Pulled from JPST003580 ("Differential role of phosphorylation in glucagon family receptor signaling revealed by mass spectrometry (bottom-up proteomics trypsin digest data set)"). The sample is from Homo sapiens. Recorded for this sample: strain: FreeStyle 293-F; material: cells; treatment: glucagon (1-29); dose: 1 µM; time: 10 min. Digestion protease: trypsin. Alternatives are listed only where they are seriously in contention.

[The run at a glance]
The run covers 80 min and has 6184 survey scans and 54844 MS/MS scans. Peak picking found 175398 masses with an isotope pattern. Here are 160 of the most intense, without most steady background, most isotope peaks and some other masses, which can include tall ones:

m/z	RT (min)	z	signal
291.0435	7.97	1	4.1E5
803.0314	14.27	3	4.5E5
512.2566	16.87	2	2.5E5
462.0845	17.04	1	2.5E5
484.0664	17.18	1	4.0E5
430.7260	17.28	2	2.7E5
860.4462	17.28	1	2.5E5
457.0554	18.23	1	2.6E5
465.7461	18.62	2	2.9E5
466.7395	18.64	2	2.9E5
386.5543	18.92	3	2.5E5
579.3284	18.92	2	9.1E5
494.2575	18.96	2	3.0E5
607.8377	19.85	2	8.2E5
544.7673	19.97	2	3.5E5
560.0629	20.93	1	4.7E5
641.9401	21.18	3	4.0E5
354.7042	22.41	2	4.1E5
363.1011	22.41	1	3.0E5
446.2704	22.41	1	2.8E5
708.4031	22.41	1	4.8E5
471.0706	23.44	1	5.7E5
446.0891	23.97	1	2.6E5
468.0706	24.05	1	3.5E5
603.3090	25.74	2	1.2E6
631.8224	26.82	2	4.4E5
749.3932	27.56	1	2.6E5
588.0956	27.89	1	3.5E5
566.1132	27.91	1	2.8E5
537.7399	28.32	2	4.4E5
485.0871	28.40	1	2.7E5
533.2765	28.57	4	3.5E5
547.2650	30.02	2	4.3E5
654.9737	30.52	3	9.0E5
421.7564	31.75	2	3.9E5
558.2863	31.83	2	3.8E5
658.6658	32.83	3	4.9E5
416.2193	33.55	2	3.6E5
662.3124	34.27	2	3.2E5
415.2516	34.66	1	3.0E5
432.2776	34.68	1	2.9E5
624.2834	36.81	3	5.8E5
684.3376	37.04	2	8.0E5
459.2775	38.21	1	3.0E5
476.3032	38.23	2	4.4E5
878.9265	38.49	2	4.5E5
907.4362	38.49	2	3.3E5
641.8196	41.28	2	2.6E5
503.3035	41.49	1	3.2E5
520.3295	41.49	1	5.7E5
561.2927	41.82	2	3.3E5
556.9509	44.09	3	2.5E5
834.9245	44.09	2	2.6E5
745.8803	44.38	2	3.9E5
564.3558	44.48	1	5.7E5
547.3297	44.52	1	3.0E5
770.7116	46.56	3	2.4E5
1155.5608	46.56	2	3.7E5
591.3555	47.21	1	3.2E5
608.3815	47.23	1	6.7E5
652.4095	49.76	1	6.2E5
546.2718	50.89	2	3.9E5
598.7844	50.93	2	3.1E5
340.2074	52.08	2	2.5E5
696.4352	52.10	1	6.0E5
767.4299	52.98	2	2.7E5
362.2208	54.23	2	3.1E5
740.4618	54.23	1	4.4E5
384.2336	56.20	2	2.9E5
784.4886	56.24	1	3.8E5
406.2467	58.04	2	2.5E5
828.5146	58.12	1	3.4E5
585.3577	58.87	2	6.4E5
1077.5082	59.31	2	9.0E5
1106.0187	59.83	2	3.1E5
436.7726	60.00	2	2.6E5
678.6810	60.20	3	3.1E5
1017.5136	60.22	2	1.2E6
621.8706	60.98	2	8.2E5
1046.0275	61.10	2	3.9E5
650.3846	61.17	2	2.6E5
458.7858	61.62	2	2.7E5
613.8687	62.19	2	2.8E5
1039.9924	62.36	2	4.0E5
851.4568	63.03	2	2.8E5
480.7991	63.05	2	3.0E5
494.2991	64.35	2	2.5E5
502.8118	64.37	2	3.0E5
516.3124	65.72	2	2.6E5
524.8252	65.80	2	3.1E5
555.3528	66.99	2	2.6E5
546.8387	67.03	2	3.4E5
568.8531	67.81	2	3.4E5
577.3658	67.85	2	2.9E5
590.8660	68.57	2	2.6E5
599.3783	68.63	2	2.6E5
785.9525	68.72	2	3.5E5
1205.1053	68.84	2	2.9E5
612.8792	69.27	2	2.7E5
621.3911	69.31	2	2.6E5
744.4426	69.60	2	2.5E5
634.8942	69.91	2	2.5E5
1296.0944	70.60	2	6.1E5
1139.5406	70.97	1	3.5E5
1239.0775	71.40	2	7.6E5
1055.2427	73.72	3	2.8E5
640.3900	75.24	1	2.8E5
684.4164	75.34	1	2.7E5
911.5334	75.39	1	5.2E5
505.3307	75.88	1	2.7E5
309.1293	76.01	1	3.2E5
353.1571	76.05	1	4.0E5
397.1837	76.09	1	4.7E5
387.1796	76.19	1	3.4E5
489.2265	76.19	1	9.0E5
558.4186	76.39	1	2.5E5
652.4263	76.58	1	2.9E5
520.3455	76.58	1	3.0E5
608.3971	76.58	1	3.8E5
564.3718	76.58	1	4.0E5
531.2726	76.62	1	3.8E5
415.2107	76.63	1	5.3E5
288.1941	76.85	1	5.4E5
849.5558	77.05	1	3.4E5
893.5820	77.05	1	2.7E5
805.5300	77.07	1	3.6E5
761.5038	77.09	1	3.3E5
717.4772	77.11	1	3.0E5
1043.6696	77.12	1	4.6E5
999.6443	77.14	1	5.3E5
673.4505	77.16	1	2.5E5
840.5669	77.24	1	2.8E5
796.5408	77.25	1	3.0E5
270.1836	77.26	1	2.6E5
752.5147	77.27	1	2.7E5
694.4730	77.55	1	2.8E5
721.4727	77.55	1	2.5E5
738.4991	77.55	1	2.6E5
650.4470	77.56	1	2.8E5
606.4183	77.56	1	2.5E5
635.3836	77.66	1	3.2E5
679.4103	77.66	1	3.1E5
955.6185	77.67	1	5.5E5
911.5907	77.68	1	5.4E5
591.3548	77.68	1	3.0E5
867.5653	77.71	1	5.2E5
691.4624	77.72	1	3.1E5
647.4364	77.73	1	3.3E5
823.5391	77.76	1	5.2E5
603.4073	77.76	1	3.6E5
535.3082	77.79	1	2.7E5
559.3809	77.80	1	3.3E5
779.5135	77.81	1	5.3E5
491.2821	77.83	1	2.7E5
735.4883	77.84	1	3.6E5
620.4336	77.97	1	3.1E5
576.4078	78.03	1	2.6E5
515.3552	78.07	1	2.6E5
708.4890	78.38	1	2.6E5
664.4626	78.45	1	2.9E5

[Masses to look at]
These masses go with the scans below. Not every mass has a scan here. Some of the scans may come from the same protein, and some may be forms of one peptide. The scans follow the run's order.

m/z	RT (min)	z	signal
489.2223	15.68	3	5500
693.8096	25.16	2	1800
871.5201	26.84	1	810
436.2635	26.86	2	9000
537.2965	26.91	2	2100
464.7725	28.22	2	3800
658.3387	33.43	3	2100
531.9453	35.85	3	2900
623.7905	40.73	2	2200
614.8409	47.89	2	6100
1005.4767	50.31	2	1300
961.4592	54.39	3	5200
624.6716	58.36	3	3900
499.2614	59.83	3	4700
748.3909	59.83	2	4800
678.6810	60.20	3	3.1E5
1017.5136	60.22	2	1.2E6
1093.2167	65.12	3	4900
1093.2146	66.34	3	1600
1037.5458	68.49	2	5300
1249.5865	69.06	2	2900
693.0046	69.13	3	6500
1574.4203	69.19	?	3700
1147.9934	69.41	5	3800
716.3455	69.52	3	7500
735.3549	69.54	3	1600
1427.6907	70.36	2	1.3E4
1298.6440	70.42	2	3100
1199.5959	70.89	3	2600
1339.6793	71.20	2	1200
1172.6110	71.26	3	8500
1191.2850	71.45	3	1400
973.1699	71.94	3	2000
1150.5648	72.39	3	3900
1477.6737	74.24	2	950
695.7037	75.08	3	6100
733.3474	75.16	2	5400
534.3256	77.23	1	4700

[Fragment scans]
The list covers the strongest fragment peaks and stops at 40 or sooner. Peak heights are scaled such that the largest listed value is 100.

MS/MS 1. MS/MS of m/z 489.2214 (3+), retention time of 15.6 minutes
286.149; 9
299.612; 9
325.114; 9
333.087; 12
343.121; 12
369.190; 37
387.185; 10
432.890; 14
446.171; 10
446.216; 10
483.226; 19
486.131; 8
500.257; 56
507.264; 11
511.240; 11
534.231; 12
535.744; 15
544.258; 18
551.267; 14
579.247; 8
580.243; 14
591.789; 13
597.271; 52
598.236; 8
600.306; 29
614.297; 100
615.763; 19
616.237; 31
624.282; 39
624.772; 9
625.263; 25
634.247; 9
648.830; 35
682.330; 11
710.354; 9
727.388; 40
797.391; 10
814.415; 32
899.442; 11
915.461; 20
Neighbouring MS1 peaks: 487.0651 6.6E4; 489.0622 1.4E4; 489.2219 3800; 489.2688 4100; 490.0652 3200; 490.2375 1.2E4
Assignments: 446.171 [b4], 634.247 [b6 +TS], 286.149 [y2-NH3], 616.237 [b6-H2O], 483.226 [precursor-H2O^3+]
Top hit: LC[Carbamidomethyl]GDTSLNNM[Carbamidomethyl]QR (0.35)
From: Importin-5 (IPO5, O00410), if the peptide is right

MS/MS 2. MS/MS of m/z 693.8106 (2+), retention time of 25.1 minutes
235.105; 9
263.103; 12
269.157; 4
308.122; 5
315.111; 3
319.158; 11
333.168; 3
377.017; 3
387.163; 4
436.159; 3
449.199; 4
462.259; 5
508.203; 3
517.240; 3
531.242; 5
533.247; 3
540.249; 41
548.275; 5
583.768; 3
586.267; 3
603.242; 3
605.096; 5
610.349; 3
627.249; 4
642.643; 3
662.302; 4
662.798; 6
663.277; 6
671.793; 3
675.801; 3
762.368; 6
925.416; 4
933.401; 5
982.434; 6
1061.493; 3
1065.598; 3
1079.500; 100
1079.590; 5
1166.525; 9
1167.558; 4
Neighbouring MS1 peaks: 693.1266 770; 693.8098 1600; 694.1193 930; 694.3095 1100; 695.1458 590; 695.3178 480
Assignments: 319.158 [y3 +GDK], 762.368 [y7], 925.416 [y8 +Y], 982.434 [y9 +G], 1079.500 [y10 +P], 540.249 [y10^2+], 1166.525 [y11 +S], 583.768 [y11^2+], 308.122 [b2 +[Carbamidomethyl]-YS], 1061.493 [y10-H2O], 531.242 [y10-H2O^2+], 387.163 [b3-H2O], 508.203 [int(YNTE)]
Top hit: [Carbamidomethyl]-YSPGYNTEVGDK (0.85)
From: NADH dehydrogenase [ubiquinone] 1 alpha subcomplex subunit 10, mitochondrial (NDUFA10, O95299)

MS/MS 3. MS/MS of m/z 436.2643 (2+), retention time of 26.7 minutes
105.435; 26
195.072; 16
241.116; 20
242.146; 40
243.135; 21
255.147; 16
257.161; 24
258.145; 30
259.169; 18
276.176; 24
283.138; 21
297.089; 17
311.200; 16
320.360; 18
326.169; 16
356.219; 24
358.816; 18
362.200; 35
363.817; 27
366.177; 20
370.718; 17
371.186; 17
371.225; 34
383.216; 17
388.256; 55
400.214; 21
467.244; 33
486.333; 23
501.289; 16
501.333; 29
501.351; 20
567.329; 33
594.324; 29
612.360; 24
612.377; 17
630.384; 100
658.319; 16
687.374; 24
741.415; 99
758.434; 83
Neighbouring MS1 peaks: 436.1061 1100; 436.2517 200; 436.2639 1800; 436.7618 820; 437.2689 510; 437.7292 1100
Assignments: 388.256 [y3 +IQK], 501.333 [y4 +L], 630.384 [y5 +E], 758.434 [y6 +Q], 242.146 [b2 +LQ], 371.186 [b3 +E], 258.145 [y2-NH3], 371.225 [y3-NH3], 612.377 [y5-H2O], 741.415 [y6-NH3], 370.718 [y6-H2O^2+], 467.244 [b4-NH3]
Top hit: LQELIQK (0.85)
From: Importin-5 (IPO5, O00410)

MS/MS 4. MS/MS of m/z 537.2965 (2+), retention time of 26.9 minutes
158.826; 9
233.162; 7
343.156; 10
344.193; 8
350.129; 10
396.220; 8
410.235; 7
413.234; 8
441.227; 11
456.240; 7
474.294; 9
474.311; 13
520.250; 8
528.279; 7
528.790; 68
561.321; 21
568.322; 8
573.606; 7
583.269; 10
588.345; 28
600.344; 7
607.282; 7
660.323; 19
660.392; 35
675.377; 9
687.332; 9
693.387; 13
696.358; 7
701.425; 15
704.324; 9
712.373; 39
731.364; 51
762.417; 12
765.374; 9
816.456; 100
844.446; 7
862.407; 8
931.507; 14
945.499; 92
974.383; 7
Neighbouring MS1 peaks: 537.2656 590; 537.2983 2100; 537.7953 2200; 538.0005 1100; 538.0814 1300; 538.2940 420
Assignments: 588.345 [y5], 701.425 [y6 +I], 816.456 [y7 +D], 945.499 [y8 +E], 344.193 [y3-NH3], 583.269 [b5-NH3], 696.358 [b6-NH3], 528.790 [precursor-NH3^2+]
Top hit: KEDINLSVR (0.99)
From: Pachytene checkpoint protein 2 homolog (TRIP13, Q15645)

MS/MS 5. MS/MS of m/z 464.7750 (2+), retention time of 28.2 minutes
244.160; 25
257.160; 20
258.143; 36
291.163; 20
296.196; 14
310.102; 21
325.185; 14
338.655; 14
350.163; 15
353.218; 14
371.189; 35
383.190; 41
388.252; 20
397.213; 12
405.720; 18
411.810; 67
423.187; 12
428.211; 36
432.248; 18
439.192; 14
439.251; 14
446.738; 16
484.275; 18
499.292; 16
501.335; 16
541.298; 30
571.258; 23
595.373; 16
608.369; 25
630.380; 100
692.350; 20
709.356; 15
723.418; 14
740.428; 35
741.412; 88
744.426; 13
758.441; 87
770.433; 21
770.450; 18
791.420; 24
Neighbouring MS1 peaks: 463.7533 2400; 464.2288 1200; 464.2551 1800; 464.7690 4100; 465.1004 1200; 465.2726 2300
Against scan 3, this peptide measures about 57.02 Da heavier. Recurring here: scan 3's y3, y4, y5 and y6. Moved by the same mass: scan 3's b3 to 428.211.
Assignments: 388.252 [y3 +IQK], 501.335 [y4 +L], 630.380 [y5 +E], 758.441 [y6 +Q], 428.211 [b3 +[Carbamidomethyl]-LQE], 541.298 [b4 +L], 257.160 [y2-H2O], 258.143 [y2-NH3], 740.428 [y6-H2O], 741.412 [y6-NH3], 371.189 [int(QEL)], 484.275 [int(QELI)]
Top hit: [Carbamidomethyl]-LQELIQK (0.90)
From: Importin-5 (IPO5, O00410)

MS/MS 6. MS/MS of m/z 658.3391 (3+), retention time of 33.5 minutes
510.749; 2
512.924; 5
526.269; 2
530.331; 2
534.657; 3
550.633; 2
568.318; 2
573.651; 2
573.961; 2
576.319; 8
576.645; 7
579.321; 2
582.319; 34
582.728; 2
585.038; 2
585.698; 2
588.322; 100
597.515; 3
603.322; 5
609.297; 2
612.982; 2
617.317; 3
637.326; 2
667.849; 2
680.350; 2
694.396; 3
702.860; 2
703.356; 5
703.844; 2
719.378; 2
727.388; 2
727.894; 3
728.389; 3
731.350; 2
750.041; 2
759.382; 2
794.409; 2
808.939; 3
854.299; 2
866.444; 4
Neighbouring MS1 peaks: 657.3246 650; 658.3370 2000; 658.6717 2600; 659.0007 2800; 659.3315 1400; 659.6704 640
Assignments: 794.409 [y6], 727.894 [y11^2+], 526.269 [b8^2+], 719.378 [y11-NH3^2+]
Top hit: LNQYFQKEKIQGE[Carbamidomethyl]YK (0.20) / [Carbamidomethyl]-LNQYFQKEKIQGEYK (0.15)
The fragments leave the site open.
From: ATP-dependent RNA helicase A (DHX9, Q08211), if the peptide is right

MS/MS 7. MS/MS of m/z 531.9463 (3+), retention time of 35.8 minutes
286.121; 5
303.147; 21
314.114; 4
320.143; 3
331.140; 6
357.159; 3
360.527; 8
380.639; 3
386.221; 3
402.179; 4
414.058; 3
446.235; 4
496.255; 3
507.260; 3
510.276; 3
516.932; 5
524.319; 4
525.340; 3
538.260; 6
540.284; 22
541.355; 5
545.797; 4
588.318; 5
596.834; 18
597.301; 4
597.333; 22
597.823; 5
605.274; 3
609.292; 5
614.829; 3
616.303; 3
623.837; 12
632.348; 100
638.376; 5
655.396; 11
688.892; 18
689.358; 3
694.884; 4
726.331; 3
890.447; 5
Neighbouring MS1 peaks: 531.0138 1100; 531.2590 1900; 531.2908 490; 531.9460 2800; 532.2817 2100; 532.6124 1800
Assignments: 541.355 [y4], 655.396 [y5 +N], 540.284 [y9^2+], 596.834 [y10^2+ +L], 632.348 [y11^2+ +A], 688.892 [y12^2+ +L], 331.140 [b2 +[Carbamidomethyl]-C[Carbamidomethyl]L], 402.179 [b3 +A], 638.376 [y5-NH3], 890.447 [y7-NH3], 496.255 [y8-NH3^2+], 588.318 [y10-NH3^2+], 623.837 [y11-NH3^2+], 303.147 [a2], 597.333 [y10^2+ isotope]
Top hit: [Carbamidomethyl]-C[Carbamidomethyl]LALATHDNPLRR (0.90)
From: Sarcoplasmic/endoplasmic reticulum calcium ATPase 2 (ATP2A2, P16615)

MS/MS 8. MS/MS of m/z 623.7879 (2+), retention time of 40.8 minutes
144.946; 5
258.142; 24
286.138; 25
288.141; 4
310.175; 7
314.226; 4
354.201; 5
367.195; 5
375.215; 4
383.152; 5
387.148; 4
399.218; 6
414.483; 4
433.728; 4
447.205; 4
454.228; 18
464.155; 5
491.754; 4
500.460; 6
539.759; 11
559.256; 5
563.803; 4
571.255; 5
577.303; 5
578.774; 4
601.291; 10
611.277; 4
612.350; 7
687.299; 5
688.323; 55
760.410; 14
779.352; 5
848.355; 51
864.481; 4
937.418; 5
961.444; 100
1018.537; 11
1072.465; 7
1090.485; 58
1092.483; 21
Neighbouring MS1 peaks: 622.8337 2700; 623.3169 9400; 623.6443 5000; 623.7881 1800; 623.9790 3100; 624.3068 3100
Assignments: 310.175 [y2 +YK], 367.195 [y3 +G], 454.228 [y4 +S], 601.291 [y5 +F], 688.323 [y6 +S], 848.355 [y7 +C[Carbamidomethyl]], 961.444 [y8 +L], 1090.485 [y9 +E], 286.138 [b2 +[Carbamidomethyl]-VE], 399.218 [b3 +L], 559.256 [b4 +C[Carbamidomethyl]], 937.418 [b8], 1072.465 [y9-H2O], 258.142 [a2]
Top hit: [Carbamidomethyl]-VELC[Carbamidomethyl]SFSGYK (0.85)
From: Large ribosomal subunit protein eL24 (RPL24, P83731)

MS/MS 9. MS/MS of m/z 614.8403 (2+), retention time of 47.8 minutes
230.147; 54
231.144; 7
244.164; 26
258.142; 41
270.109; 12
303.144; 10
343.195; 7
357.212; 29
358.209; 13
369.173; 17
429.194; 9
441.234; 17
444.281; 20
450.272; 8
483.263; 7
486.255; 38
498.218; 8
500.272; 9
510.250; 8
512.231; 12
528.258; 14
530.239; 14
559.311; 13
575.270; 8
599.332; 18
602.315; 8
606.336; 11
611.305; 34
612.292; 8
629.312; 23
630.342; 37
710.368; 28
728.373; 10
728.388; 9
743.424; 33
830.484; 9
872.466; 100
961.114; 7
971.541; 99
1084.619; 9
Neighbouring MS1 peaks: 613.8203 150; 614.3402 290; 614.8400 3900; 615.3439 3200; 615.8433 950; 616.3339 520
Assignments: 244.164 [y2 +PK], 444.281 [y4 +TV], 559.311 [y5 +D], 630.342 [y6 +A], 743.424 [y7 +I], 872.466 [y8 +E], 971.541 [y9 +V], 1084.619 [y10 +L], 258.142 [b2 +[Carbamidomethyl]-SL], 357.212 [b3 +V], 486.255 [b4 +E], 599.332 [b5 +I], 230.147 [a2], 606.336 [precursor-NH3^2+], 429.194 [int(EIAD)]
Top hit: [Carbamidomethyl]-SLVEIADTVPK (0.85)
From: Importin-5 (IPO5, O00410) (or a close relative)

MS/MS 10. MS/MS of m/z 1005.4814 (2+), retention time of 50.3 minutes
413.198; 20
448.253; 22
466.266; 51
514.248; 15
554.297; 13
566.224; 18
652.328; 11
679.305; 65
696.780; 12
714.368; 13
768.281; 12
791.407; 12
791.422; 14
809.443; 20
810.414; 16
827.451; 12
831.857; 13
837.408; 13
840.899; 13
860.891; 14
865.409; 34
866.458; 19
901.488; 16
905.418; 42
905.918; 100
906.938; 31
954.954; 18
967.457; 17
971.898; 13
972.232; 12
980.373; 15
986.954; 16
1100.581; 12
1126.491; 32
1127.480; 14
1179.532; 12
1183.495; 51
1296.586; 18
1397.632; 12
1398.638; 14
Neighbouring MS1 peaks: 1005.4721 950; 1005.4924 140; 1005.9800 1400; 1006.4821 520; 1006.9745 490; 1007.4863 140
Assignments: 566.224 [y4], 679.305 [y5 +I], 865.409 [y7 +SV], 1126.491 [y9 +C[Carbamidomethyl]T], 1183.495 [y10 +G], 1296.586 [y11 +L], 1397.632 [y12 +T], 905.418 [y16^2+], 714.368 [b7], 827.451 [b8 +L], 466.266 [b5-H2O], 809.443 [b8-H2O], 866.458 [b9-H2O], 514.248 [int(PSVET)], 1398.638 [y12 isotope]
Top hit: SLPSVETLGC[Carbamidomethyl]TSVIC[Carbamidomethyl]SD[Carbamidomethyl]K (0.35)
From: Sarcoplasmic/endoplasmic reticulum calcium ATPase 2 (ATP2A2, P16615) (or a close relative), if the peptide is right

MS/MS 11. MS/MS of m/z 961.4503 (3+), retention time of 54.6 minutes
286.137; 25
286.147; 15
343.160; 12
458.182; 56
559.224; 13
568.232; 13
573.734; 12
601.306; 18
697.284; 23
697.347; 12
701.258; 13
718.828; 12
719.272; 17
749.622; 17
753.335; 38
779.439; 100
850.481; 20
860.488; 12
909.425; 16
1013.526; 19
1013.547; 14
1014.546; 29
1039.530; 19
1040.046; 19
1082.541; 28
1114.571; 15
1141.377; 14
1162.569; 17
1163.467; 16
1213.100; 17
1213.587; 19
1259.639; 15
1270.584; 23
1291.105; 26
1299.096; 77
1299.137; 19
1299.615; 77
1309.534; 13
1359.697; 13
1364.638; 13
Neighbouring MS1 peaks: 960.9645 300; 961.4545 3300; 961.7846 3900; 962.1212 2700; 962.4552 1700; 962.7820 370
Assignments: 779.439 [y7], 850.481 [y8 +A], 1013.547 [y9 +Y], 1114.571 [y10 +T], 601.306 [y11^2+ +S], 1359.697 [y13 +TG], 1082.541 [y20^2+], 1162.569 [y21^2+ +C[Carbamidomethyl]], 1213.100 [y22^2+ +T], 1270.584 [y23^2+ +D], 1299.096 [y24^2+ +G], 909.425 [y25^3+ +E], 286.137 [b2 +[Carbamidomethyl]-VE], 343.160 [b3 +G], 458.182 [b4 +D], 719.272 [b6 +TC[Carbamidomethyl]], 1309.534 [b11], 701.258 [b6-H2O]
Top hit: [Carbamidomethyl]-VEGDTC[Carbamidomethyl]SLNEFTITGSTYAPIGEVHK (0.40)
From: Sarcoplasmic/endoplasmic reticulum calcium ATPase 2 (ATP2A2, P16615), if the peptide is right

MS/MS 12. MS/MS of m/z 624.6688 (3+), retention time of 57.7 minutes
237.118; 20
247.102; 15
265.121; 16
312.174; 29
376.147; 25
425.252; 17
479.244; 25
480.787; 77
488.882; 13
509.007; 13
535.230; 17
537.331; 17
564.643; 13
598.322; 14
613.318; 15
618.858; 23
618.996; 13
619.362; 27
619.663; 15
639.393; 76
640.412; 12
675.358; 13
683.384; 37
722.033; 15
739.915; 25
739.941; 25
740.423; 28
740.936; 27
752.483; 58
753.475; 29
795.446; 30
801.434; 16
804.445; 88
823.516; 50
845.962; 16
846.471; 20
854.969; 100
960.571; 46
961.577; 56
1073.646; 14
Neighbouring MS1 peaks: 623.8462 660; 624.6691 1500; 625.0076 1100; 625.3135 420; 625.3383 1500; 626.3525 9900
Assignments: 312.174 [y2 +HR], 639.393 [y5 +TLL], 752.483 [y6 +L], 823.516 [y7 +A], 960.571 [y8 +H], 480.787 [y8^2+], 1073.646 [y9 +I], 537.331 [y9^2+], 618.858 [y10^2+ +Y], 683.384 [y11^2+ +E], 739.915 [y12^2+ +L], 804.445 [y13^2+ +E], 854.969 [y14^2+ +T], 265.121 [b2 +YT], 795.446 [y13-H2O^2+], 845.962 [y14-H2O^2+], 846.471 [y14-NH3^2+], 376.147 [b3-H2O], 618.996 [precursor-NH3^3+], 619.362 [y10^2+ isotope], 740.423 [y12^2+ isotope], 961.577 [y8 isotope]
Top hit: YTELEYIHALTLLHR (0.99)
From: Exocyst complex component 4 (EXOC4, Q96A65)

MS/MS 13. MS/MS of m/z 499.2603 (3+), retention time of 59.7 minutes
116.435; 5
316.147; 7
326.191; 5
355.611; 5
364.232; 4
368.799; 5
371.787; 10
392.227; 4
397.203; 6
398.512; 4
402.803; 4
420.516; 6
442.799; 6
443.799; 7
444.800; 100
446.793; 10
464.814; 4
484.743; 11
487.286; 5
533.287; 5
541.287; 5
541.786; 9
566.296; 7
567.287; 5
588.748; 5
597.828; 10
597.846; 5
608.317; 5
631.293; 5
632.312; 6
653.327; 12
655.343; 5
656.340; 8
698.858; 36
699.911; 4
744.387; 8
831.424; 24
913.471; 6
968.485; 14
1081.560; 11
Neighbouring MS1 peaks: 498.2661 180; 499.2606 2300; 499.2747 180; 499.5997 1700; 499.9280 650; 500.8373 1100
Assignments: 397.203 [y3 +SYK], 744.387 [y6 +IFS], 831.424 [y7 +S], 968.485 [y8 +H], 484.743 [y8^2+], 1081.560 [y9 +L], 541.287 [y9^2+], 597.828 [y10^2+ +I], 655.343 [y11^2+ +D], 698.858 [y12^2+ +S], 316.147 [int(SDI)], 364.232 [int(ILH)]
Top hit: VSDILHSIFSSYK (0.99)
From: Importin-5 (IPO5, O00410)

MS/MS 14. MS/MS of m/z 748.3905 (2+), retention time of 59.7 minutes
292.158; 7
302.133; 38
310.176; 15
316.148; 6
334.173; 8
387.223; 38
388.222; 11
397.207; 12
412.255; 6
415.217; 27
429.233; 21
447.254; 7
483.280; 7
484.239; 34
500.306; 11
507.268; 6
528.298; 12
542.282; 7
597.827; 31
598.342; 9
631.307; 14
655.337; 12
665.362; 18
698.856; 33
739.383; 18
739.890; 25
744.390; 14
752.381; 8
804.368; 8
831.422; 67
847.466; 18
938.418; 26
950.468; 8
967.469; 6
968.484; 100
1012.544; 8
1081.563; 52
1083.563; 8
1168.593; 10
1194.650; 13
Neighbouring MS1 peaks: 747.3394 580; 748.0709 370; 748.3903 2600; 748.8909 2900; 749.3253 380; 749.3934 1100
The same neutral mass as scan 13, at another charge and at about the same time. The peaks in common include scan 13's y3, y6, y7, y8, y9, y10^2+, y11^2+ and y12^2+.
Assignments: 310.176 [y2 +YK], 397.207 [y3 +S], 484.239 [y4 +S], 631.307 [y5 +F], 744.390 [y6 +I], 831.422 [y7 +S], 968.484 [y8 +H], 1081.563 [y9 +L], 1194.650 [y10 +I], 597.827 [y10^2+], 655.337 [y11^2+ +D], 698.856 [y12^2+ +S], 302.133 [b3 +VSD], 415.217 [b4 +I], 528.298 [b5 +L], 665.362 [b6 +H], 1012.544 [b9 +SIF], 950.468 [y8-H2O], 847.466 [b8-H2O], 1168.593 [b11-H2O], 387.223 [a4], 500.306 [a5], 739.383 [precursor-H2O^2+], 316.148 [int(SDI)], 429.233 [int(SDIL)], 739.890 [precursor-H2O^2+ isotope]
Top hit: VSDILHSIFSSYK (0.99)
From: Importin-5 (IPO5, O00410)

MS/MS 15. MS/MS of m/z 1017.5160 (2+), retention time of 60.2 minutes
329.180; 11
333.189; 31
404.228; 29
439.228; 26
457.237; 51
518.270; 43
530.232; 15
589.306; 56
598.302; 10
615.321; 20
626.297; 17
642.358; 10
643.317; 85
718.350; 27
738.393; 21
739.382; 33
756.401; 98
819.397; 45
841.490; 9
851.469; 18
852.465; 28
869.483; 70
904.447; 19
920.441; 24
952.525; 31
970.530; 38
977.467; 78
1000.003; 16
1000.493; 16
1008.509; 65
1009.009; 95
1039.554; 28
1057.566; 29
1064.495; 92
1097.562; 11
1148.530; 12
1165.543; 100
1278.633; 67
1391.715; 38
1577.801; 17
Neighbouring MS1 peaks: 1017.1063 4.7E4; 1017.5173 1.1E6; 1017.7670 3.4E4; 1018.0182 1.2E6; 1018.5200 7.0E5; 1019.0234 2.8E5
Assignments: 333.189 [y2 +WK], 404.228 [y3 +A], 518.270 [y4 +N], 589.306 [y5 +A], 718.350 [y6 +E], 819.397 [y7 +T], 920.441 [y8 +T], 977.467 [y9 +G], 1064.495 [y10 +S], 1165.543 [y11 +T], 1278.633 [y12 +L], 1391.715 [y13 +L], 1577.801 [y14 +W], 329.180 [b3 +INT], 457.237 [b4 +Q], 643.317 [b5 +W], 756.401 [b6 +L], 869.483 [b7 +L], 970.530 [b8 +T], 1057.566 [b9 +S], 1148.530 [y11-NH3], 439.228 [b4-H2O], 626.297 [b5-NH3], 738.393 [b6-H2O], 739.382 [b6-NH3], 851.469 [b7-H2O], 852.465 [b7-NH3], 952.525 [b8-H2O], 1039.554 [b9-H2O], 1097.562 [b10-NH3], 615.321 [a5], 841.490 [a7], 1008.509 [precursor-H2O^2+], 1009.009 [precursor-NH3^2+], 530.232 [int(NTQW)]
Top hit: INTQWLLTSGTTEANAWK (0.99)
From: Streptavidin (P22629, Streptomyces avidinii), a common contaminant

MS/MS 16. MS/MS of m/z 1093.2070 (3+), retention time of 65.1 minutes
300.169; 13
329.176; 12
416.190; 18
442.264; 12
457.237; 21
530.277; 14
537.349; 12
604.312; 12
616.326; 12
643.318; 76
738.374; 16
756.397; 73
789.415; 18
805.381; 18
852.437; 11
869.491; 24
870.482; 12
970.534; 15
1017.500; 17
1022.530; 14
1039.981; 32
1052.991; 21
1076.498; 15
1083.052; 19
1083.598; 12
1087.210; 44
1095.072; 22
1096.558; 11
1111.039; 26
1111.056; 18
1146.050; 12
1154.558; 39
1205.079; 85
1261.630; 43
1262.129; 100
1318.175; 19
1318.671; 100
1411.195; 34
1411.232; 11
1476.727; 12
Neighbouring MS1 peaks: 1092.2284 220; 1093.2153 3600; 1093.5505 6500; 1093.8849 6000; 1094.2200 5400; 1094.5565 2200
Assignments: 805.381 [y7], 1111.056 [y20^2+], 1154.558 [y21^2+ +S], 1205.079 [y22^2+ +T], 1261.630 [y23^2+ +L], 1318.175 [y24^2+ +L], 1411.195 [y25^2+ +W], 329.176 [b3 +INT], 457.237 [b4 +Q], 643.318 [b5 +W], 756.397 [b6 +L], 869.491 [b7 +L], 970.534 [b8 +T], 1146.050 [y21-NH3^2+], 1096.558 [b10-H2O], 1087.210 [precursor-H2O^3+], 300.169 [int(WL)], 416.190 [int(TQW)], 1262.129 [y23^2+ isotope]
Top hit: INTQWLLTSGTTE[Carbamidomethyl]ANAWKSTLVGHDTFTK (0.15) / INTQWLLTSGTTEANAWKSTLVGH[Carbamidomethyl]DTFTK (0.10) / INTQWLLTSGTTEANAWK[Carbamidomethyl]STLVGHDTFTK (0.05)
The fragments leave the site open.
From: Streptavidin (P22629, Streptomyces avidinii), a common contaminant, if the peptide is right

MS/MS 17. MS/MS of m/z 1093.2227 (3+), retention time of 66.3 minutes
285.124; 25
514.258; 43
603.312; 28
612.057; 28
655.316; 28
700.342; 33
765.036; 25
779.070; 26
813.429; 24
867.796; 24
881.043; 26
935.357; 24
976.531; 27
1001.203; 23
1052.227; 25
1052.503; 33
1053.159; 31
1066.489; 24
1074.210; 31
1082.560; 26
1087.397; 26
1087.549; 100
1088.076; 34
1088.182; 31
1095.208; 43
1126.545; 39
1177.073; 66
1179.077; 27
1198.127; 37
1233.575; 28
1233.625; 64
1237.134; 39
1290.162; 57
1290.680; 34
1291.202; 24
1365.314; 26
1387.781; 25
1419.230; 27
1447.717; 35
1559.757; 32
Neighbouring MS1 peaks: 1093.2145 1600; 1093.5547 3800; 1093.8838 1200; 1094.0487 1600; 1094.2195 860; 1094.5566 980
Assignments: 603.312 [y11^2+], 514.258 [b4], 700.342 [b5 +W], 813.429 [b6 +L], 1237.134 [b22^2+], 1179.077 [b21-NH3^2+], 1087.549 [precursor-NH3^3+]
Top hit: [Carbamidomethyl]-INTQWLLTSGTTEANAWKSTLVGHDTFTK (0.25)
From: Streptavidin (P22629, Streptomyces avidinii), a common contaminant, if the peptide is right

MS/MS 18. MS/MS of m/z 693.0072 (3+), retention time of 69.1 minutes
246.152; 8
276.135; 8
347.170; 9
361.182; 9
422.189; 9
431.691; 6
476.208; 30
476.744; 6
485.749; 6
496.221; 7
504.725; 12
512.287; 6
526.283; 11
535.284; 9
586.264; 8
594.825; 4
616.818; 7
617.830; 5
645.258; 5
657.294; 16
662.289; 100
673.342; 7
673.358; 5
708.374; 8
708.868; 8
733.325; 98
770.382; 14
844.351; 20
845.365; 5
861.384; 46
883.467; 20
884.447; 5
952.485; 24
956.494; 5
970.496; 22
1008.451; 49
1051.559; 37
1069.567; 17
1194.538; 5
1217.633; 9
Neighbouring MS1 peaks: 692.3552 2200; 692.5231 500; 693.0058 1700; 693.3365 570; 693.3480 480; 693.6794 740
Assignments: 246.152 [y2 +AR], 361.182 [y3 +D], 476.208 [y4 +D], 662.289 [y5 +W], 733.325 [y6 +A], 861.384 [y7 +Q], 1008.451 [y8 +F], 504.725 [y8^2+], 1194.538 [y10 +SV], 586.264 [b5], 657.294 [b6 +A], 770.382 [b7 +L], 883.467 [b8 +L], 970.496 [b9 +S], 485.749 [b9^2+], 1069.567 [b10 +V], 535.284 [b10^2+], 708.374 [b13^2+ +FQA], 645.258 [y5-NH3], 844.351 [y7-NH3], 422.189 [y7-H2O^2+], 496.221 [y8-NH3^2+], 952.485 [b9-H2O], 476.744 [b9-H2O^2+], 1051.559 [b10-H2O], 526.283 [b10-H2O^2+], 276.135 [int(FQ)], 347.170 [int(FQA)]
Top hit: FSDHVALLSVFQAWDDAR (0.99)
From: ATP-dependent RNA helicase A (DHX9, Q08211)

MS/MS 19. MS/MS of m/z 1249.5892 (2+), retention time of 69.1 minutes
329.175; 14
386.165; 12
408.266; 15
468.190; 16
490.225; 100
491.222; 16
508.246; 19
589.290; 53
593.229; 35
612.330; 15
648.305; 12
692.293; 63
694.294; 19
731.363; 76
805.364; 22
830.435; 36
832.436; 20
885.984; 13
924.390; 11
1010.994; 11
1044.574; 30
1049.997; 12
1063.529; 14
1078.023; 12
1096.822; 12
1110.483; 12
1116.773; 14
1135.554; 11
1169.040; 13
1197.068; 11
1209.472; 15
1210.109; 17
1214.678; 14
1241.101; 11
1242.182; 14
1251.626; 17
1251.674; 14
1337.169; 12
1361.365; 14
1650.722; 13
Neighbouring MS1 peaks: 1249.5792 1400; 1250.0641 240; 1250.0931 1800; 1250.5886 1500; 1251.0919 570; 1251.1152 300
Assignments: 490.225 [y4], 589.290 [y5 +V], 731.363 [y7 +AA], 830.435 [y8 +V], 1044.574 [y10 +TI], 593.229 [b5], 692.293 [b6 +V], 805.364 [b7 +L], 1650.722 [b15-H2O]
Top hit: [Carbamidomethyl]-TASEM[Oxidation]VLADDNFSTIVAAVEEGR (0.40)
From: Sarcoplasmic/endoplasmic reticulum calcium ATPase 2 (ATP2A2, P16615) (or a close relative), if the peptide is right

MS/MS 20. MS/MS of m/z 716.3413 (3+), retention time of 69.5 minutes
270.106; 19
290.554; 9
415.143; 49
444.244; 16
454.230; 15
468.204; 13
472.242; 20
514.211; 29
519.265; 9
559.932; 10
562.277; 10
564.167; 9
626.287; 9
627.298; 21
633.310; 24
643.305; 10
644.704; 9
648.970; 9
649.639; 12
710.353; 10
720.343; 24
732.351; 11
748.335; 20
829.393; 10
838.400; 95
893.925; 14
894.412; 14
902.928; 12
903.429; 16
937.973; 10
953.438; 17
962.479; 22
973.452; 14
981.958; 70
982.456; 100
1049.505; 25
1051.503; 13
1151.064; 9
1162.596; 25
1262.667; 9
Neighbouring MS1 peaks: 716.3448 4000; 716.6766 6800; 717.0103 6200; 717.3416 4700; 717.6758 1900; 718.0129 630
Assignments: 720.343 [y6], 962.479 [y8 +EI], 1049.505 [y9 +S], 1162.596 [y10 +L], 732.351 [y13^2+ +SDV], 838.400 [y15^2+ +PD], 902.928 [y16^2+ +E], 953.438 [y17^2+ +T], 981.958 [y18^2+ +G], 472.242 [b5], 829.393 [y15-H2O^2+], 893.925 [y16-H2O^2+], 894.412 [y16-NH3^2+], 973.452 [y18-NH3^2+], 454.230 [b5-H2O], 444.244 [a5], 710.353 [precursor-H2O^3+], 415.143 [int(PDSD)], 514.211 [int(PDSDV)], 627.298 [int(PDSDVL)], 903.429 [y16^2+ isotope], 982.456 [y18^2+ isotope]
Top hit: AIGTEPDSDVLSEIMHSFAK (0.90)
From: Importin-5 (IPO5, O00410)

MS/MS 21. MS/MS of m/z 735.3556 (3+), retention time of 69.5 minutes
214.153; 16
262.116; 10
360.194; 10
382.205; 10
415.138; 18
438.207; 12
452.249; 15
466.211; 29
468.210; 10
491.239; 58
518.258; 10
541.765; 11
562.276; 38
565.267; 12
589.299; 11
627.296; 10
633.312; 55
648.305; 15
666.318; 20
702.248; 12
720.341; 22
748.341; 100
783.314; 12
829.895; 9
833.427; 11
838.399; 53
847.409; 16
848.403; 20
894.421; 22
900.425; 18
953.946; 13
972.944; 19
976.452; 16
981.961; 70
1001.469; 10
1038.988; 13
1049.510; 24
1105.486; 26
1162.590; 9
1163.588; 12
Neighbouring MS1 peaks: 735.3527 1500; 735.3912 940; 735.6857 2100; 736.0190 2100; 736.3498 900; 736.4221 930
Assignments: 452.249 [y4], 589.299 [y5 +H], 720.341 [y6 +M], 833.427 [y7 +I], 1049.510 [y9 +SE], 1162.590 [y10 +L], 838.399 [y15^2+], 981.961 [y18^2+ +GTE], 829.895 [y15-NH3^2+], 894.421 [y16-NH3^2+], 972.944 [y18-H2O^2+], 382.205 [b4-H2O], 214.153 [a2], 627.296 [int(PDSDVL)], 1163.588 [y10 isotope]
Top hit: [Carbamidomethyl]-AIGTEPDSDVLSEIMHSFAK (0.40)
From: Importin-5 (IPO5, O00410), if the peptide is right

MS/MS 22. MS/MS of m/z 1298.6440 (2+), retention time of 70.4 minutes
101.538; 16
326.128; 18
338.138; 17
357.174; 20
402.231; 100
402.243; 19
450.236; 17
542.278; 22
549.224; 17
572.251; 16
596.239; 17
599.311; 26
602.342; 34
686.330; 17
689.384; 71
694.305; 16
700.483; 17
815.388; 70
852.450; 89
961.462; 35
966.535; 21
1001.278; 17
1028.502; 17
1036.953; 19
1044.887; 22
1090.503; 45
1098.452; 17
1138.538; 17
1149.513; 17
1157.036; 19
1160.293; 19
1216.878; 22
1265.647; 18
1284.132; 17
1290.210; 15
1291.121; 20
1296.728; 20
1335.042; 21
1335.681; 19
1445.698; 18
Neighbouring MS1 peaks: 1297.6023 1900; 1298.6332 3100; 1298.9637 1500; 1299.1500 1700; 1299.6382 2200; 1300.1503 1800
Assignments: 402.231 [y4], 602.342 [y6 +SL], 689.384 [y7 +S], 852.450 [y8 +Y], 1265.647 [y11 +NWI], 1157.036 [y20^2+], 542.278 [b4], 599.311 [b5 +G], 686.330 [b6 +S], 961.462 [b8 +FQ], 1090.503 [b9 +E], 1445.698 [b12 +QIN], 815.388 [b7-H2O]
Top hit: [Carbamidomethyl]-LLEEGSFQEQINWIYSSLPASK (0.75)
From: Probable ATP-dependent RNA helicase DDX20 (DDX20, Q9UHI6), if the peptide is right

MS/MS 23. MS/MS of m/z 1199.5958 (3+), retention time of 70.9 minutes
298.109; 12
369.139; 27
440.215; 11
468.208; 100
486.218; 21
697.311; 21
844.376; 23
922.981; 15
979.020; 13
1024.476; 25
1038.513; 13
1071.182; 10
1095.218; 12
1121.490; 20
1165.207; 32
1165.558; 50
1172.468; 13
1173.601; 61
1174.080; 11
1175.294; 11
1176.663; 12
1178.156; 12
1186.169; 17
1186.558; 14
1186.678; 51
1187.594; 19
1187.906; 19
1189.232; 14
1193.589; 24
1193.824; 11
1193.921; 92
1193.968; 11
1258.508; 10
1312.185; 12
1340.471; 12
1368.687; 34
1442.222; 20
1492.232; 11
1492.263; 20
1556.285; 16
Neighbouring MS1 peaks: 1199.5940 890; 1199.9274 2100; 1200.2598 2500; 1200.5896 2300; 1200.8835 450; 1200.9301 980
Assignments: 979.020 [y18^2+], 1492.263 [y26^2+], 1556.285 [y27^2+ +Q], 486.218 [b4], 298.109 [b2-H2O], 369.139 [b3-H2O], 468.208 [b4-H2O], 697.311 [b6-H2O], 844.376 [b7-H2O], 1121.490 [b9-H2O], 1193.589 [precursor-H2O^3+], 1193.921 [precursor-NH3^3+]
Top hit: [Carbamidomethyl]-EEAVQTFNYLC[Carbamidomethyl]DLIESNHPIVLGPNNTNLPK (0.15) / EE[Carbamidomethyl]AVQTFNYLC[Carbamidomethyl]DLIESNHPIVLGPNNTNLPK (0.10) / E[Carbamidomethyl]EAVQTFNYLC[Carbamidomethyl]DLIESNHPIVLGPNNTNLPK (0.10)
The fragments leave the site open.
From: Importin-5 (IPO5, O00410), if the peptide is right

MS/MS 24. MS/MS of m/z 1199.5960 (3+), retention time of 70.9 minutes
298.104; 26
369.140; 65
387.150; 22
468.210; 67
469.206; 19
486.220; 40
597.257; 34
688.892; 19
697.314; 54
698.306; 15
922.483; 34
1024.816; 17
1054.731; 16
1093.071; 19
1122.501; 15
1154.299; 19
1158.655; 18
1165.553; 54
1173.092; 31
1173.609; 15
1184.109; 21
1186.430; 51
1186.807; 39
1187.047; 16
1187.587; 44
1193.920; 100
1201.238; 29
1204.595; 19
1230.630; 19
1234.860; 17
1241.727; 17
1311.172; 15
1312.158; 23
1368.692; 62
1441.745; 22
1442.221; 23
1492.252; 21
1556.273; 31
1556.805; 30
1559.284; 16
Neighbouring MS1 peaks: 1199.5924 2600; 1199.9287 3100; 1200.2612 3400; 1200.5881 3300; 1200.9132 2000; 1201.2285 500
Assignments: 688.892 [y13^2+], 922.483 [y17^2+], 1093.071 [y20^2+ +DLI], 1173.092 [y21^2+ +C[Carbamidomethyl]], 1311.172 [y23^2+ +YL], 1441.745 [y25^2+ +FN], 1492.252 [y26^2+ +T], 1556.273 [y27^2+ +Q], 387.150 [b3 +[Carbamidomethyl]-EEA], 486.220 [b4 +V], 298.104 [b2-H2O], 369.140 [b3-H2O], 468.210 [b4-H2O], 597.257 [b5-NH3], 697.314 [b6-H2O], 698.306 [b6-NH3], 1193.920 [precursor-NH3^3+]
Top hit: [Carbamidomethyl]-EEAVQTFNYLC[Carbamidomethyl]DLIESNHPIVLGPNNTNLPK (0.25) / EE[Carbamidomethyl]AVQTFNYLC[Carbamidomethyl]DLIESNHPIVLGPNNTNLPK (0.05) / E[Carbamidomethyl]EAVQTFNYLC[Carbamidomethyl]DLIESNHPIVLGPNNTNLPK (0.05)
The fragments leave the site open.
From: Importin-5 (IPO5, O00410), if the peptide is right

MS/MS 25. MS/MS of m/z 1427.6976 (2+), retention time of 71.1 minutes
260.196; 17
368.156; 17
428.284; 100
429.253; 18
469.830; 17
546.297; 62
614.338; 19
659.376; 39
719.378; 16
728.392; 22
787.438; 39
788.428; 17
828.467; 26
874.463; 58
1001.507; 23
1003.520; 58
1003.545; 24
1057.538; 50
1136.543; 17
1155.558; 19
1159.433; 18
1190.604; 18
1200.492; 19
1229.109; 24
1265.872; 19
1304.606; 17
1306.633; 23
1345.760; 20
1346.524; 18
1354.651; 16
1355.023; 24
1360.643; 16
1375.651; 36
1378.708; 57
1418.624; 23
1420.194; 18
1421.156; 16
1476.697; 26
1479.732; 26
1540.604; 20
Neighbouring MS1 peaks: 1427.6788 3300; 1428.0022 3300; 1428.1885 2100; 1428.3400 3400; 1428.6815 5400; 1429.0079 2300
Assignments: 260.196 [y2 +LK], 428.284 [y4 +PA], 728.392 [y7 +NDA], 1304.606 [y13], 1375.651 [y14 +A], 1476.697 [y15 +T], 546.297 [b4], 659.376 [b5 +L], 787.438 [b6 +Q], 874.463 [b7 +S], 1136.543 [b9 +FD], 1378.708 [b11 +EI], 1479.732 [b12 +T], 1003.520 [b8-H2O]
Top hit: [Carbamidomethyl]-IVEFLQSFDEITAM[Oxidation]TGDGVNDAPALK (0.40)
From: Sarcoplasmic/endoplasmic reticulum calcium ATPase 2 (ATP2A2, P16615), if the peptide is right

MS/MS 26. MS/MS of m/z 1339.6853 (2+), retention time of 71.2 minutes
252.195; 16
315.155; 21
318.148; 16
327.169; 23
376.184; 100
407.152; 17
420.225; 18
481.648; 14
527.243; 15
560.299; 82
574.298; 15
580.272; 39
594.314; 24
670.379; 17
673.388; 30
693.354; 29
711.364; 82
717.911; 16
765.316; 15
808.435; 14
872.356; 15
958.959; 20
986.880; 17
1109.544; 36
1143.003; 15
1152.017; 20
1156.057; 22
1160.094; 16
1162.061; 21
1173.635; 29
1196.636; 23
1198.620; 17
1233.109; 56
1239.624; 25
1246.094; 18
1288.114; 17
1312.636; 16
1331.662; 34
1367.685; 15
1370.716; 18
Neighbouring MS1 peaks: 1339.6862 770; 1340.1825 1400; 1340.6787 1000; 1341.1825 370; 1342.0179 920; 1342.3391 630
Assignments: 376.184 [y3 +DNK], 560.299 [y5 +AL], 673.388 [y6 +L], 1239.624 [y10], 1367.685 [y11 +Q], 711.364 [b6], 808.435 [b7 +P], 1196.636 [b10 +QFI], 693.354 [b6-H2O]
Top hit: TIFTFTPQFIDQQQFYLALDNK (0.90)
From: Phosphorylase b kinase regulatory subunit alpha, skeletal muscle isoform (PHKA1, P46020)

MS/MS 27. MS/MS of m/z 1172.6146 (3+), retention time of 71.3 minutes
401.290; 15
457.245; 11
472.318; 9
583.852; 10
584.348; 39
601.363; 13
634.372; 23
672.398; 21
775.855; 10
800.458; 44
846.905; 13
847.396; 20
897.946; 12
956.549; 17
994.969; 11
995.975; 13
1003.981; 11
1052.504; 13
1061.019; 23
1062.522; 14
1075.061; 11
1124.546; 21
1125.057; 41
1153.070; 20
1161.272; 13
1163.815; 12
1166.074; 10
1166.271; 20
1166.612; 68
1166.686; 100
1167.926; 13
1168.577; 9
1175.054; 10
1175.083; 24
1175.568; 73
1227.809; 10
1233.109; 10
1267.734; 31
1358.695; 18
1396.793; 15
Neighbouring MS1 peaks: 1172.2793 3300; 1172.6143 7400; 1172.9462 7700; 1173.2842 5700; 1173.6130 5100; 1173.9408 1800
Assignments: 401.290 [y3 +LLR], 472.318 [y4 +A], 601.363 [y5 +E], 672.398 [y6 +A], 800.458 [y7 +Q], 956.549 [y9 +GV], 1166.686 [y11 +PI], 583.852 [y11^2+], 1267.734 [y12 +T], 634.372 [y12^2+], 846.905 [b16^2+], 1003.981 [b19^2+ +VSQ], 1124.546 [b21^2+ +LQ], 1175.083 [b22^2+ +T], 584.348 [y5-NH3], 994.969 [b19-H2O^2+], 1166.074 [b22-H2O^2+], 1166.271 [precursor-H2O^3+], 1166.612 [precursor-NH3^3+], 1125.057 [b21^2+ isotope]
Top hit: VAAHFGATDLDVANFYVSQLQTPIGVQAEALLR selected as M+1 (0.65) / VAAHFGATDLDVANFYVSQLQ[Deamidated]TPIGVQAEALLR (0.10) / VAAHFGATDLDVAN[Deamidated]FYVSQLQTPIGVQAEALLR (0.10)
From: Gem-associated protein 7 (GEMIN7, Q9H840)

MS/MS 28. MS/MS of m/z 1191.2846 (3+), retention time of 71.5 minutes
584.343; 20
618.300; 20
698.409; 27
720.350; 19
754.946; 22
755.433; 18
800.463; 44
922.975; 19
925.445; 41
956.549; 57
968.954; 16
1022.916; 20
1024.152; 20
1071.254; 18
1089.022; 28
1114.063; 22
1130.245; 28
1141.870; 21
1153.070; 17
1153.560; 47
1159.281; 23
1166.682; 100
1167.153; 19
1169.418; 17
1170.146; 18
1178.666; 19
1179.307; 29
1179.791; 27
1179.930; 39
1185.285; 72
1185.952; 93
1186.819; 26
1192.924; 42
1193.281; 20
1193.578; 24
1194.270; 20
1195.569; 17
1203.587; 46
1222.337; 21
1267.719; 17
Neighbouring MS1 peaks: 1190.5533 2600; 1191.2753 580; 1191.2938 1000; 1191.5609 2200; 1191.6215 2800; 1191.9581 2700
Assignments: none
Top hit: no confident match

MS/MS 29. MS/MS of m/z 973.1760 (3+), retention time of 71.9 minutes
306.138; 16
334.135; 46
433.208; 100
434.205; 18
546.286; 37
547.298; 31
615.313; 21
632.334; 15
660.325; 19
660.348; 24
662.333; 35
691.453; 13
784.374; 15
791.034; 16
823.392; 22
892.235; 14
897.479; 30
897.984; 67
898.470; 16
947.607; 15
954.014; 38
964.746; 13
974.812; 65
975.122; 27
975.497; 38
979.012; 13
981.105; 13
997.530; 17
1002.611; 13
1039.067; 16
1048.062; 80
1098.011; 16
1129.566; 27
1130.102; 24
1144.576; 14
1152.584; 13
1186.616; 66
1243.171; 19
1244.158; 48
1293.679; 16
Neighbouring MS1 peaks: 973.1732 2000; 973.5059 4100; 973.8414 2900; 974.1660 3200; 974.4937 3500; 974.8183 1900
Assignments: 784.374 [y7], 662.333 [y12^2+], 897.479 [y16^2+], 954.014 [y17^2+ +I], 997.530 [y18^2+ +S], 1048.062 [y19^2+ +T], 1129.566 [y20^2+ +Y], 1186.616 [y21^2+ +N], 1243.171 [y22^2+ +L], 334.135 [b2 +[Carbamidomethyl]-FE], 433.208 [b3 +V], 546.286 [b4 +L], 660.325 [b5 +N], 823.392 [b6 +Y], 1039.067 [y19-H2O^2+], 306.138 [a2], 632.334 [a5]
Top hit: [Carbamidomethyl]-FEVLNYTSIPIFLPEVTIGAHQTDR (0.40)
From: NADH dehydrogenase [ubiquinone] 1 alpha subcomplex subunit 10, mitochondrial (NDUFA10, O95299), if the peptide is right

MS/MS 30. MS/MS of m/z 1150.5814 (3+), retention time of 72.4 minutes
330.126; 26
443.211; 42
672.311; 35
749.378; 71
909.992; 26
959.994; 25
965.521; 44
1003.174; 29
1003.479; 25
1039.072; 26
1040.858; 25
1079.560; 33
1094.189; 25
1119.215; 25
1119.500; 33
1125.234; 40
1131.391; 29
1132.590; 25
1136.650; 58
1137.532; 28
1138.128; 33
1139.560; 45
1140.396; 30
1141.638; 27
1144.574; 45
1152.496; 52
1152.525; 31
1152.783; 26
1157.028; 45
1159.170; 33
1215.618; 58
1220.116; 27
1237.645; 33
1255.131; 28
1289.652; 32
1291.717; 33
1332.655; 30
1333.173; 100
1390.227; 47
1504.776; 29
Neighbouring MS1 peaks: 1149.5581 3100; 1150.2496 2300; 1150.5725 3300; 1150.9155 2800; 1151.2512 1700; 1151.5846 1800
Assignments: 965.521 [y18^2+], 1079.560 [y20^2+ +DL], 1289.652 [y23^2+ +FLC[Carbamidomethyl]], 1333.173 [y24^2+ +S], 330.126 [b3 +EEA], 443.211 [b4 +I], 672.311 [b6 +QT], 1132.590 [b10], 1255.131 [b22^2+], 1144.574 [precursor-H2O^3+]
Top hit: EEAIQTLSFLC[Carbamidomethyl]DLIESNHPVVIGPNN[Deamidated]SNLPK (0.15) / EEAIQTLSFLC[Carbamidomethyl]DLIESNHPVVIGPNNSN[Deamidated]LPK (0.15) / EEAIQTLSFLC[Carbamidomethyl]DLIESNHPVVIGPN[Deamidated]NSNLPK (0.10) / EEAIQTLSFLC[Carbamidomethyl]DLIESN[Deamidated]HPVVIGPNNSNLPK (0.05)
The fragments leave the site open.
From: Ran-binding protein 6 (RANBP6, O60518), if the peptide is right

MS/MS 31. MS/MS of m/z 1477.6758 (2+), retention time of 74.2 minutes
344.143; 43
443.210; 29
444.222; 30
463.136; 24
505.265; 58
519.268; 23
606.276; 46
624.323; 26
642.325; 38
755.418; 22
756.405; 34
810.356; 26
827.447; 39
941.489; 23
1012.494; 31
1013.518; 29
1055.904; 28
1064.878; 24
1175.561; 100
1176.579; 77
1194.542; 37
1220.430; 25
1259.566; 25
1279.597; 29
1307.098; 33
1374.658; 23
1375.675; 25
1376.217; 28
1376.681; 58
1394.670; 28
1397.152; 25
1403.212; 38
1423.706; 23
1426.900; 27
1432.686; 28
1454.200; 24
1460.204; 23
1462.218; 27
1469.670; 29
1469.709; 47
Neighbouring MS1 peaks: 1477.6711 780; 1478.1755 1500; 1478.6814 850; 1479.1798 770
Assignments: 505.265 [y4], 642.325 [y5 +H], 755.418 [y6 +L], 941.489 [y8 +DA], 1012.494 [y9 +A], 1175.561 [y10 +Y], 1374.658 [y12 +AQ], 344.143 [b3 +DVE], 443.210 [b4 +V], 606.276 [b5 +Y], 810.356 [b7 +GF], 624.323 [y5-H2O], 1469.709 [y13-H2O]
Top hit: DVEVYGFDYDYTLAQYADALHPEIF (0.90)
From: 5'-nucleotidase domain-containing protein 2 (NT5DC2, Q9H857)

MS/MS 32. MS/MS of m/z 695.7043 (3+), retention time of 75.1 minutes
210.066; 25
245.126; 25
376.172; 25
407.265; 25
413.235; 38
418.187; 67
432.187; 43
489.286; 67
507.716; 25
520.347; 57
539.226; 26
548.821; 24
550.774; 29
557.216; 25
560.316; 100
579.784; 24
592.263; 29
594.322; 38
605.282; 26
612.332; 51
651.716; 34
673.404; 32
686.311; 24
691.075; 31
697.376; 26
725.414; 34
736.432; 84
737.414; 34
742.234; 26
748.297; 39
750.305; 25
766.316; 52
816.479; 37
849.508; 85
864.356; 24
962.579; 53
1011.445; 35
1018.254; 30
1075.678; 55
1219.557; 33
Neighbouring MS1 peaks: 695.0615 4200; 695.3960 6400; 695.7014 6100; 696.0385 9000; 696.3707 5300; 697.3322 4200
Assignments: 407.265 [y3 +FLK], 520.347 [y4 +L], 736.432 [y6 +TD], 849.508 [y7 +I], 1075.678 [y9 +LI], 766.316 [b6], 432.187 [b7^2+ +P], 748.297 [b6-H2O]
Top hit: HPESEWPFLIITDLFLK (0.99)
From: Ataxin-10 (ATXN10, Q9UBB4)

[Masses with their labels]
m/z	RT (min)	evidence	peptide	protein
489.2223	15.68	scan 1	LC[Carbamidomethyl]GDTSLNNM[Carbamidomethyl]QR (only a guess)	IPO5, if the peptide is right
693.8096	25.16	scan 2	[Carbamidomethyl]-YSPGYNTEVGDK	NDUFA10
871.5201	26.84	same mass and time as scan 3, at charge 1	LQELIQK	IPO5
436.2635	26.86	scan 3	LQELIQK	IPO5
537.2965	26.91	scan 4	KEDINLSVR	TRIP13
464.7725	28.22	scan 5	[Carbamidomethyl]-LQELIQK	IPO5
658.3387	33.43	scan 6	LNQYFQKEKIQGE[Carbamidomethyl]YK (only a guess)	DHX9, if the peptide is right
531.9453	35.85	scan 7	[Carbamidomethyl]-C[Carbamidomethyl]LALATHDNPLRR	ATP2A2
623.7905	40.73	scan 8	[Carbamidomethyl]-VELC[Carbamidomethyl]SFSGYK	RPL24
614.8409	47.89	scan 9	[Carbamidomethyl]-SLVEIADTVPK	IPO5 (or a close relative)
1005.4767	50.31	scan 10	SLPSVETLGC[Carbamidomethyl]TSVIC[Carbamidomethyl]SD[Carbamidomethyl]K (only a guess)	ATP2A2 (or a close relative), if the peptide is right
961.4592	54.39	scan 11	[Carbamidomethyl]-VEGDTC[Carbamidomethyl]SLNEFTITGSTYAPIGEVHK (only a guess)	ATP2A2, if the peptide is right
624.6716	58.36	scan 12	YTELEYIHALTLLHR	EXOC4
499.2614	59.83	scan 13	VSDILHSIFSSYK	IPO5
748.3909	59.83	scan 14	VSDILHSIFSSYK	IPO5
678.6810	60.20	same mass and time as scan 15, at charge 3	INTQWLLTSGTTEANAWK	Streptavidin (P22629) of Streptomyces avidinii, a contaminant
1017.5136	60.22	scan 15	INTQWLLTSGTTEANAWK	Streptavidin (P22629) of Streptomyces avidinii, a contaminant
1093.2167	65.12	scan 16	INTQWLLTSGTTE[Carbamidomethyl]ANAWKSTLVGHDTFTK (only a guess)	Streptavidin (P22629) of Streptomyces avidinii, a contaminant, if the peptide is right
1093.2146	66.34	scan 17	[Carbamidomethyl]-INTQWLLTSGTTEANAWKSTLVGHDTFTK (only a guess)	Streptavidin (P22629) of Streptomyces avidinii, a contaminant, if the peptide is right
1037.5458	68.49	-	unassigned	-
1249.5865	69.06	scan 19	[Carbamidomethyl]-TASEM[Oxidation]VLADDNFSTIVAAVEEGR (only a guess)	ATP2A2 (or a close relative), if the peptide is right
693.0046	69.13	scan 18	FSDHVALLSVFQAWDDAR	DHX9
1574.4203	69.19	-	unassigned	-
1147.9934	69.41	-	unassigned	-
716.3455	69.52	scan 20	AIGTEPDSDVLSEIMHSFAK	IPO5
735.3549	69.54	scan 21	[Carbamidomethyl]-AIGTEPDSDVLSEIMHSFAK (only a guess)	IPO5, if the peptide is right
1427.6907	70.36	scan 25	[Carbamidomethyl]-IVEFLQSFDEITAM[Oxidation]TGDGVNDAPALK (only a guess)	ATP2A2, if the peptide is right
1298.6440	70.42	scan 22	[Carbamidomethyl]-LLEEGSFQEQINWIYSSLPASK (uncertain)	DDX20, if the peptide is right
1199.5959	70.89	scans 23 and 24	[Carbamidomethyl]-EEAVQTFNYLC[Carbamidomethyl]DLIESNHPIVLGPNNTNLPK (only a guess)	IPO5, if the peptide is right
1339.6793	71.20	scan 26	TIFTFTPQFIDQQQFYLALDNK	PHKA1
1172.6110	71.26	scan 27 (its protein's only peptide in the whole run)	VAAHFGATDLDVANFYVSQLQTPIGVQAEALLR selected as M+1 (modification uncertain)	GEMIN7 (rests on one peptide)
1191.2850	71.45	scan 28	unassigned	-
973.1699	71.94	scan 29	[Carbamidomethyl]-FEVLNYTSIPIFLPEVTIGAHQTDR (only a guess)	NDUFA10, if the peptide is right
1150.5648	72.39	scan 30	EEAIQTLSFLC[Carbamidomethyl]DLIESNHPVVIGPNN[Deamidated]SNLPK (only a guess)	RANBP6, if the peptide is right
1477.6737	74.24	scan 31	DVEVYGFDYDYTLAQYADALHPEIF	NT5DC2
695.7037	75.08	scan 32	HPESEWPFLIITDLFLK	ATXN10
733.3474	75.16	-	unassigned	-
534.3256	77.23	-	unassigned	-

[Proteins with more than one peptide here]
- Scans 3, 5, 9, 13, 14 and 20: 4 peptides of Importin-5 (IPO5, O00410). These scans cover residues 239-249, 497-503, 756-775 and 842-854 of its 1097 residues. 1 of the peptides could also come from a close relative. Scans 1, 21, 23 and 24 may belong here too.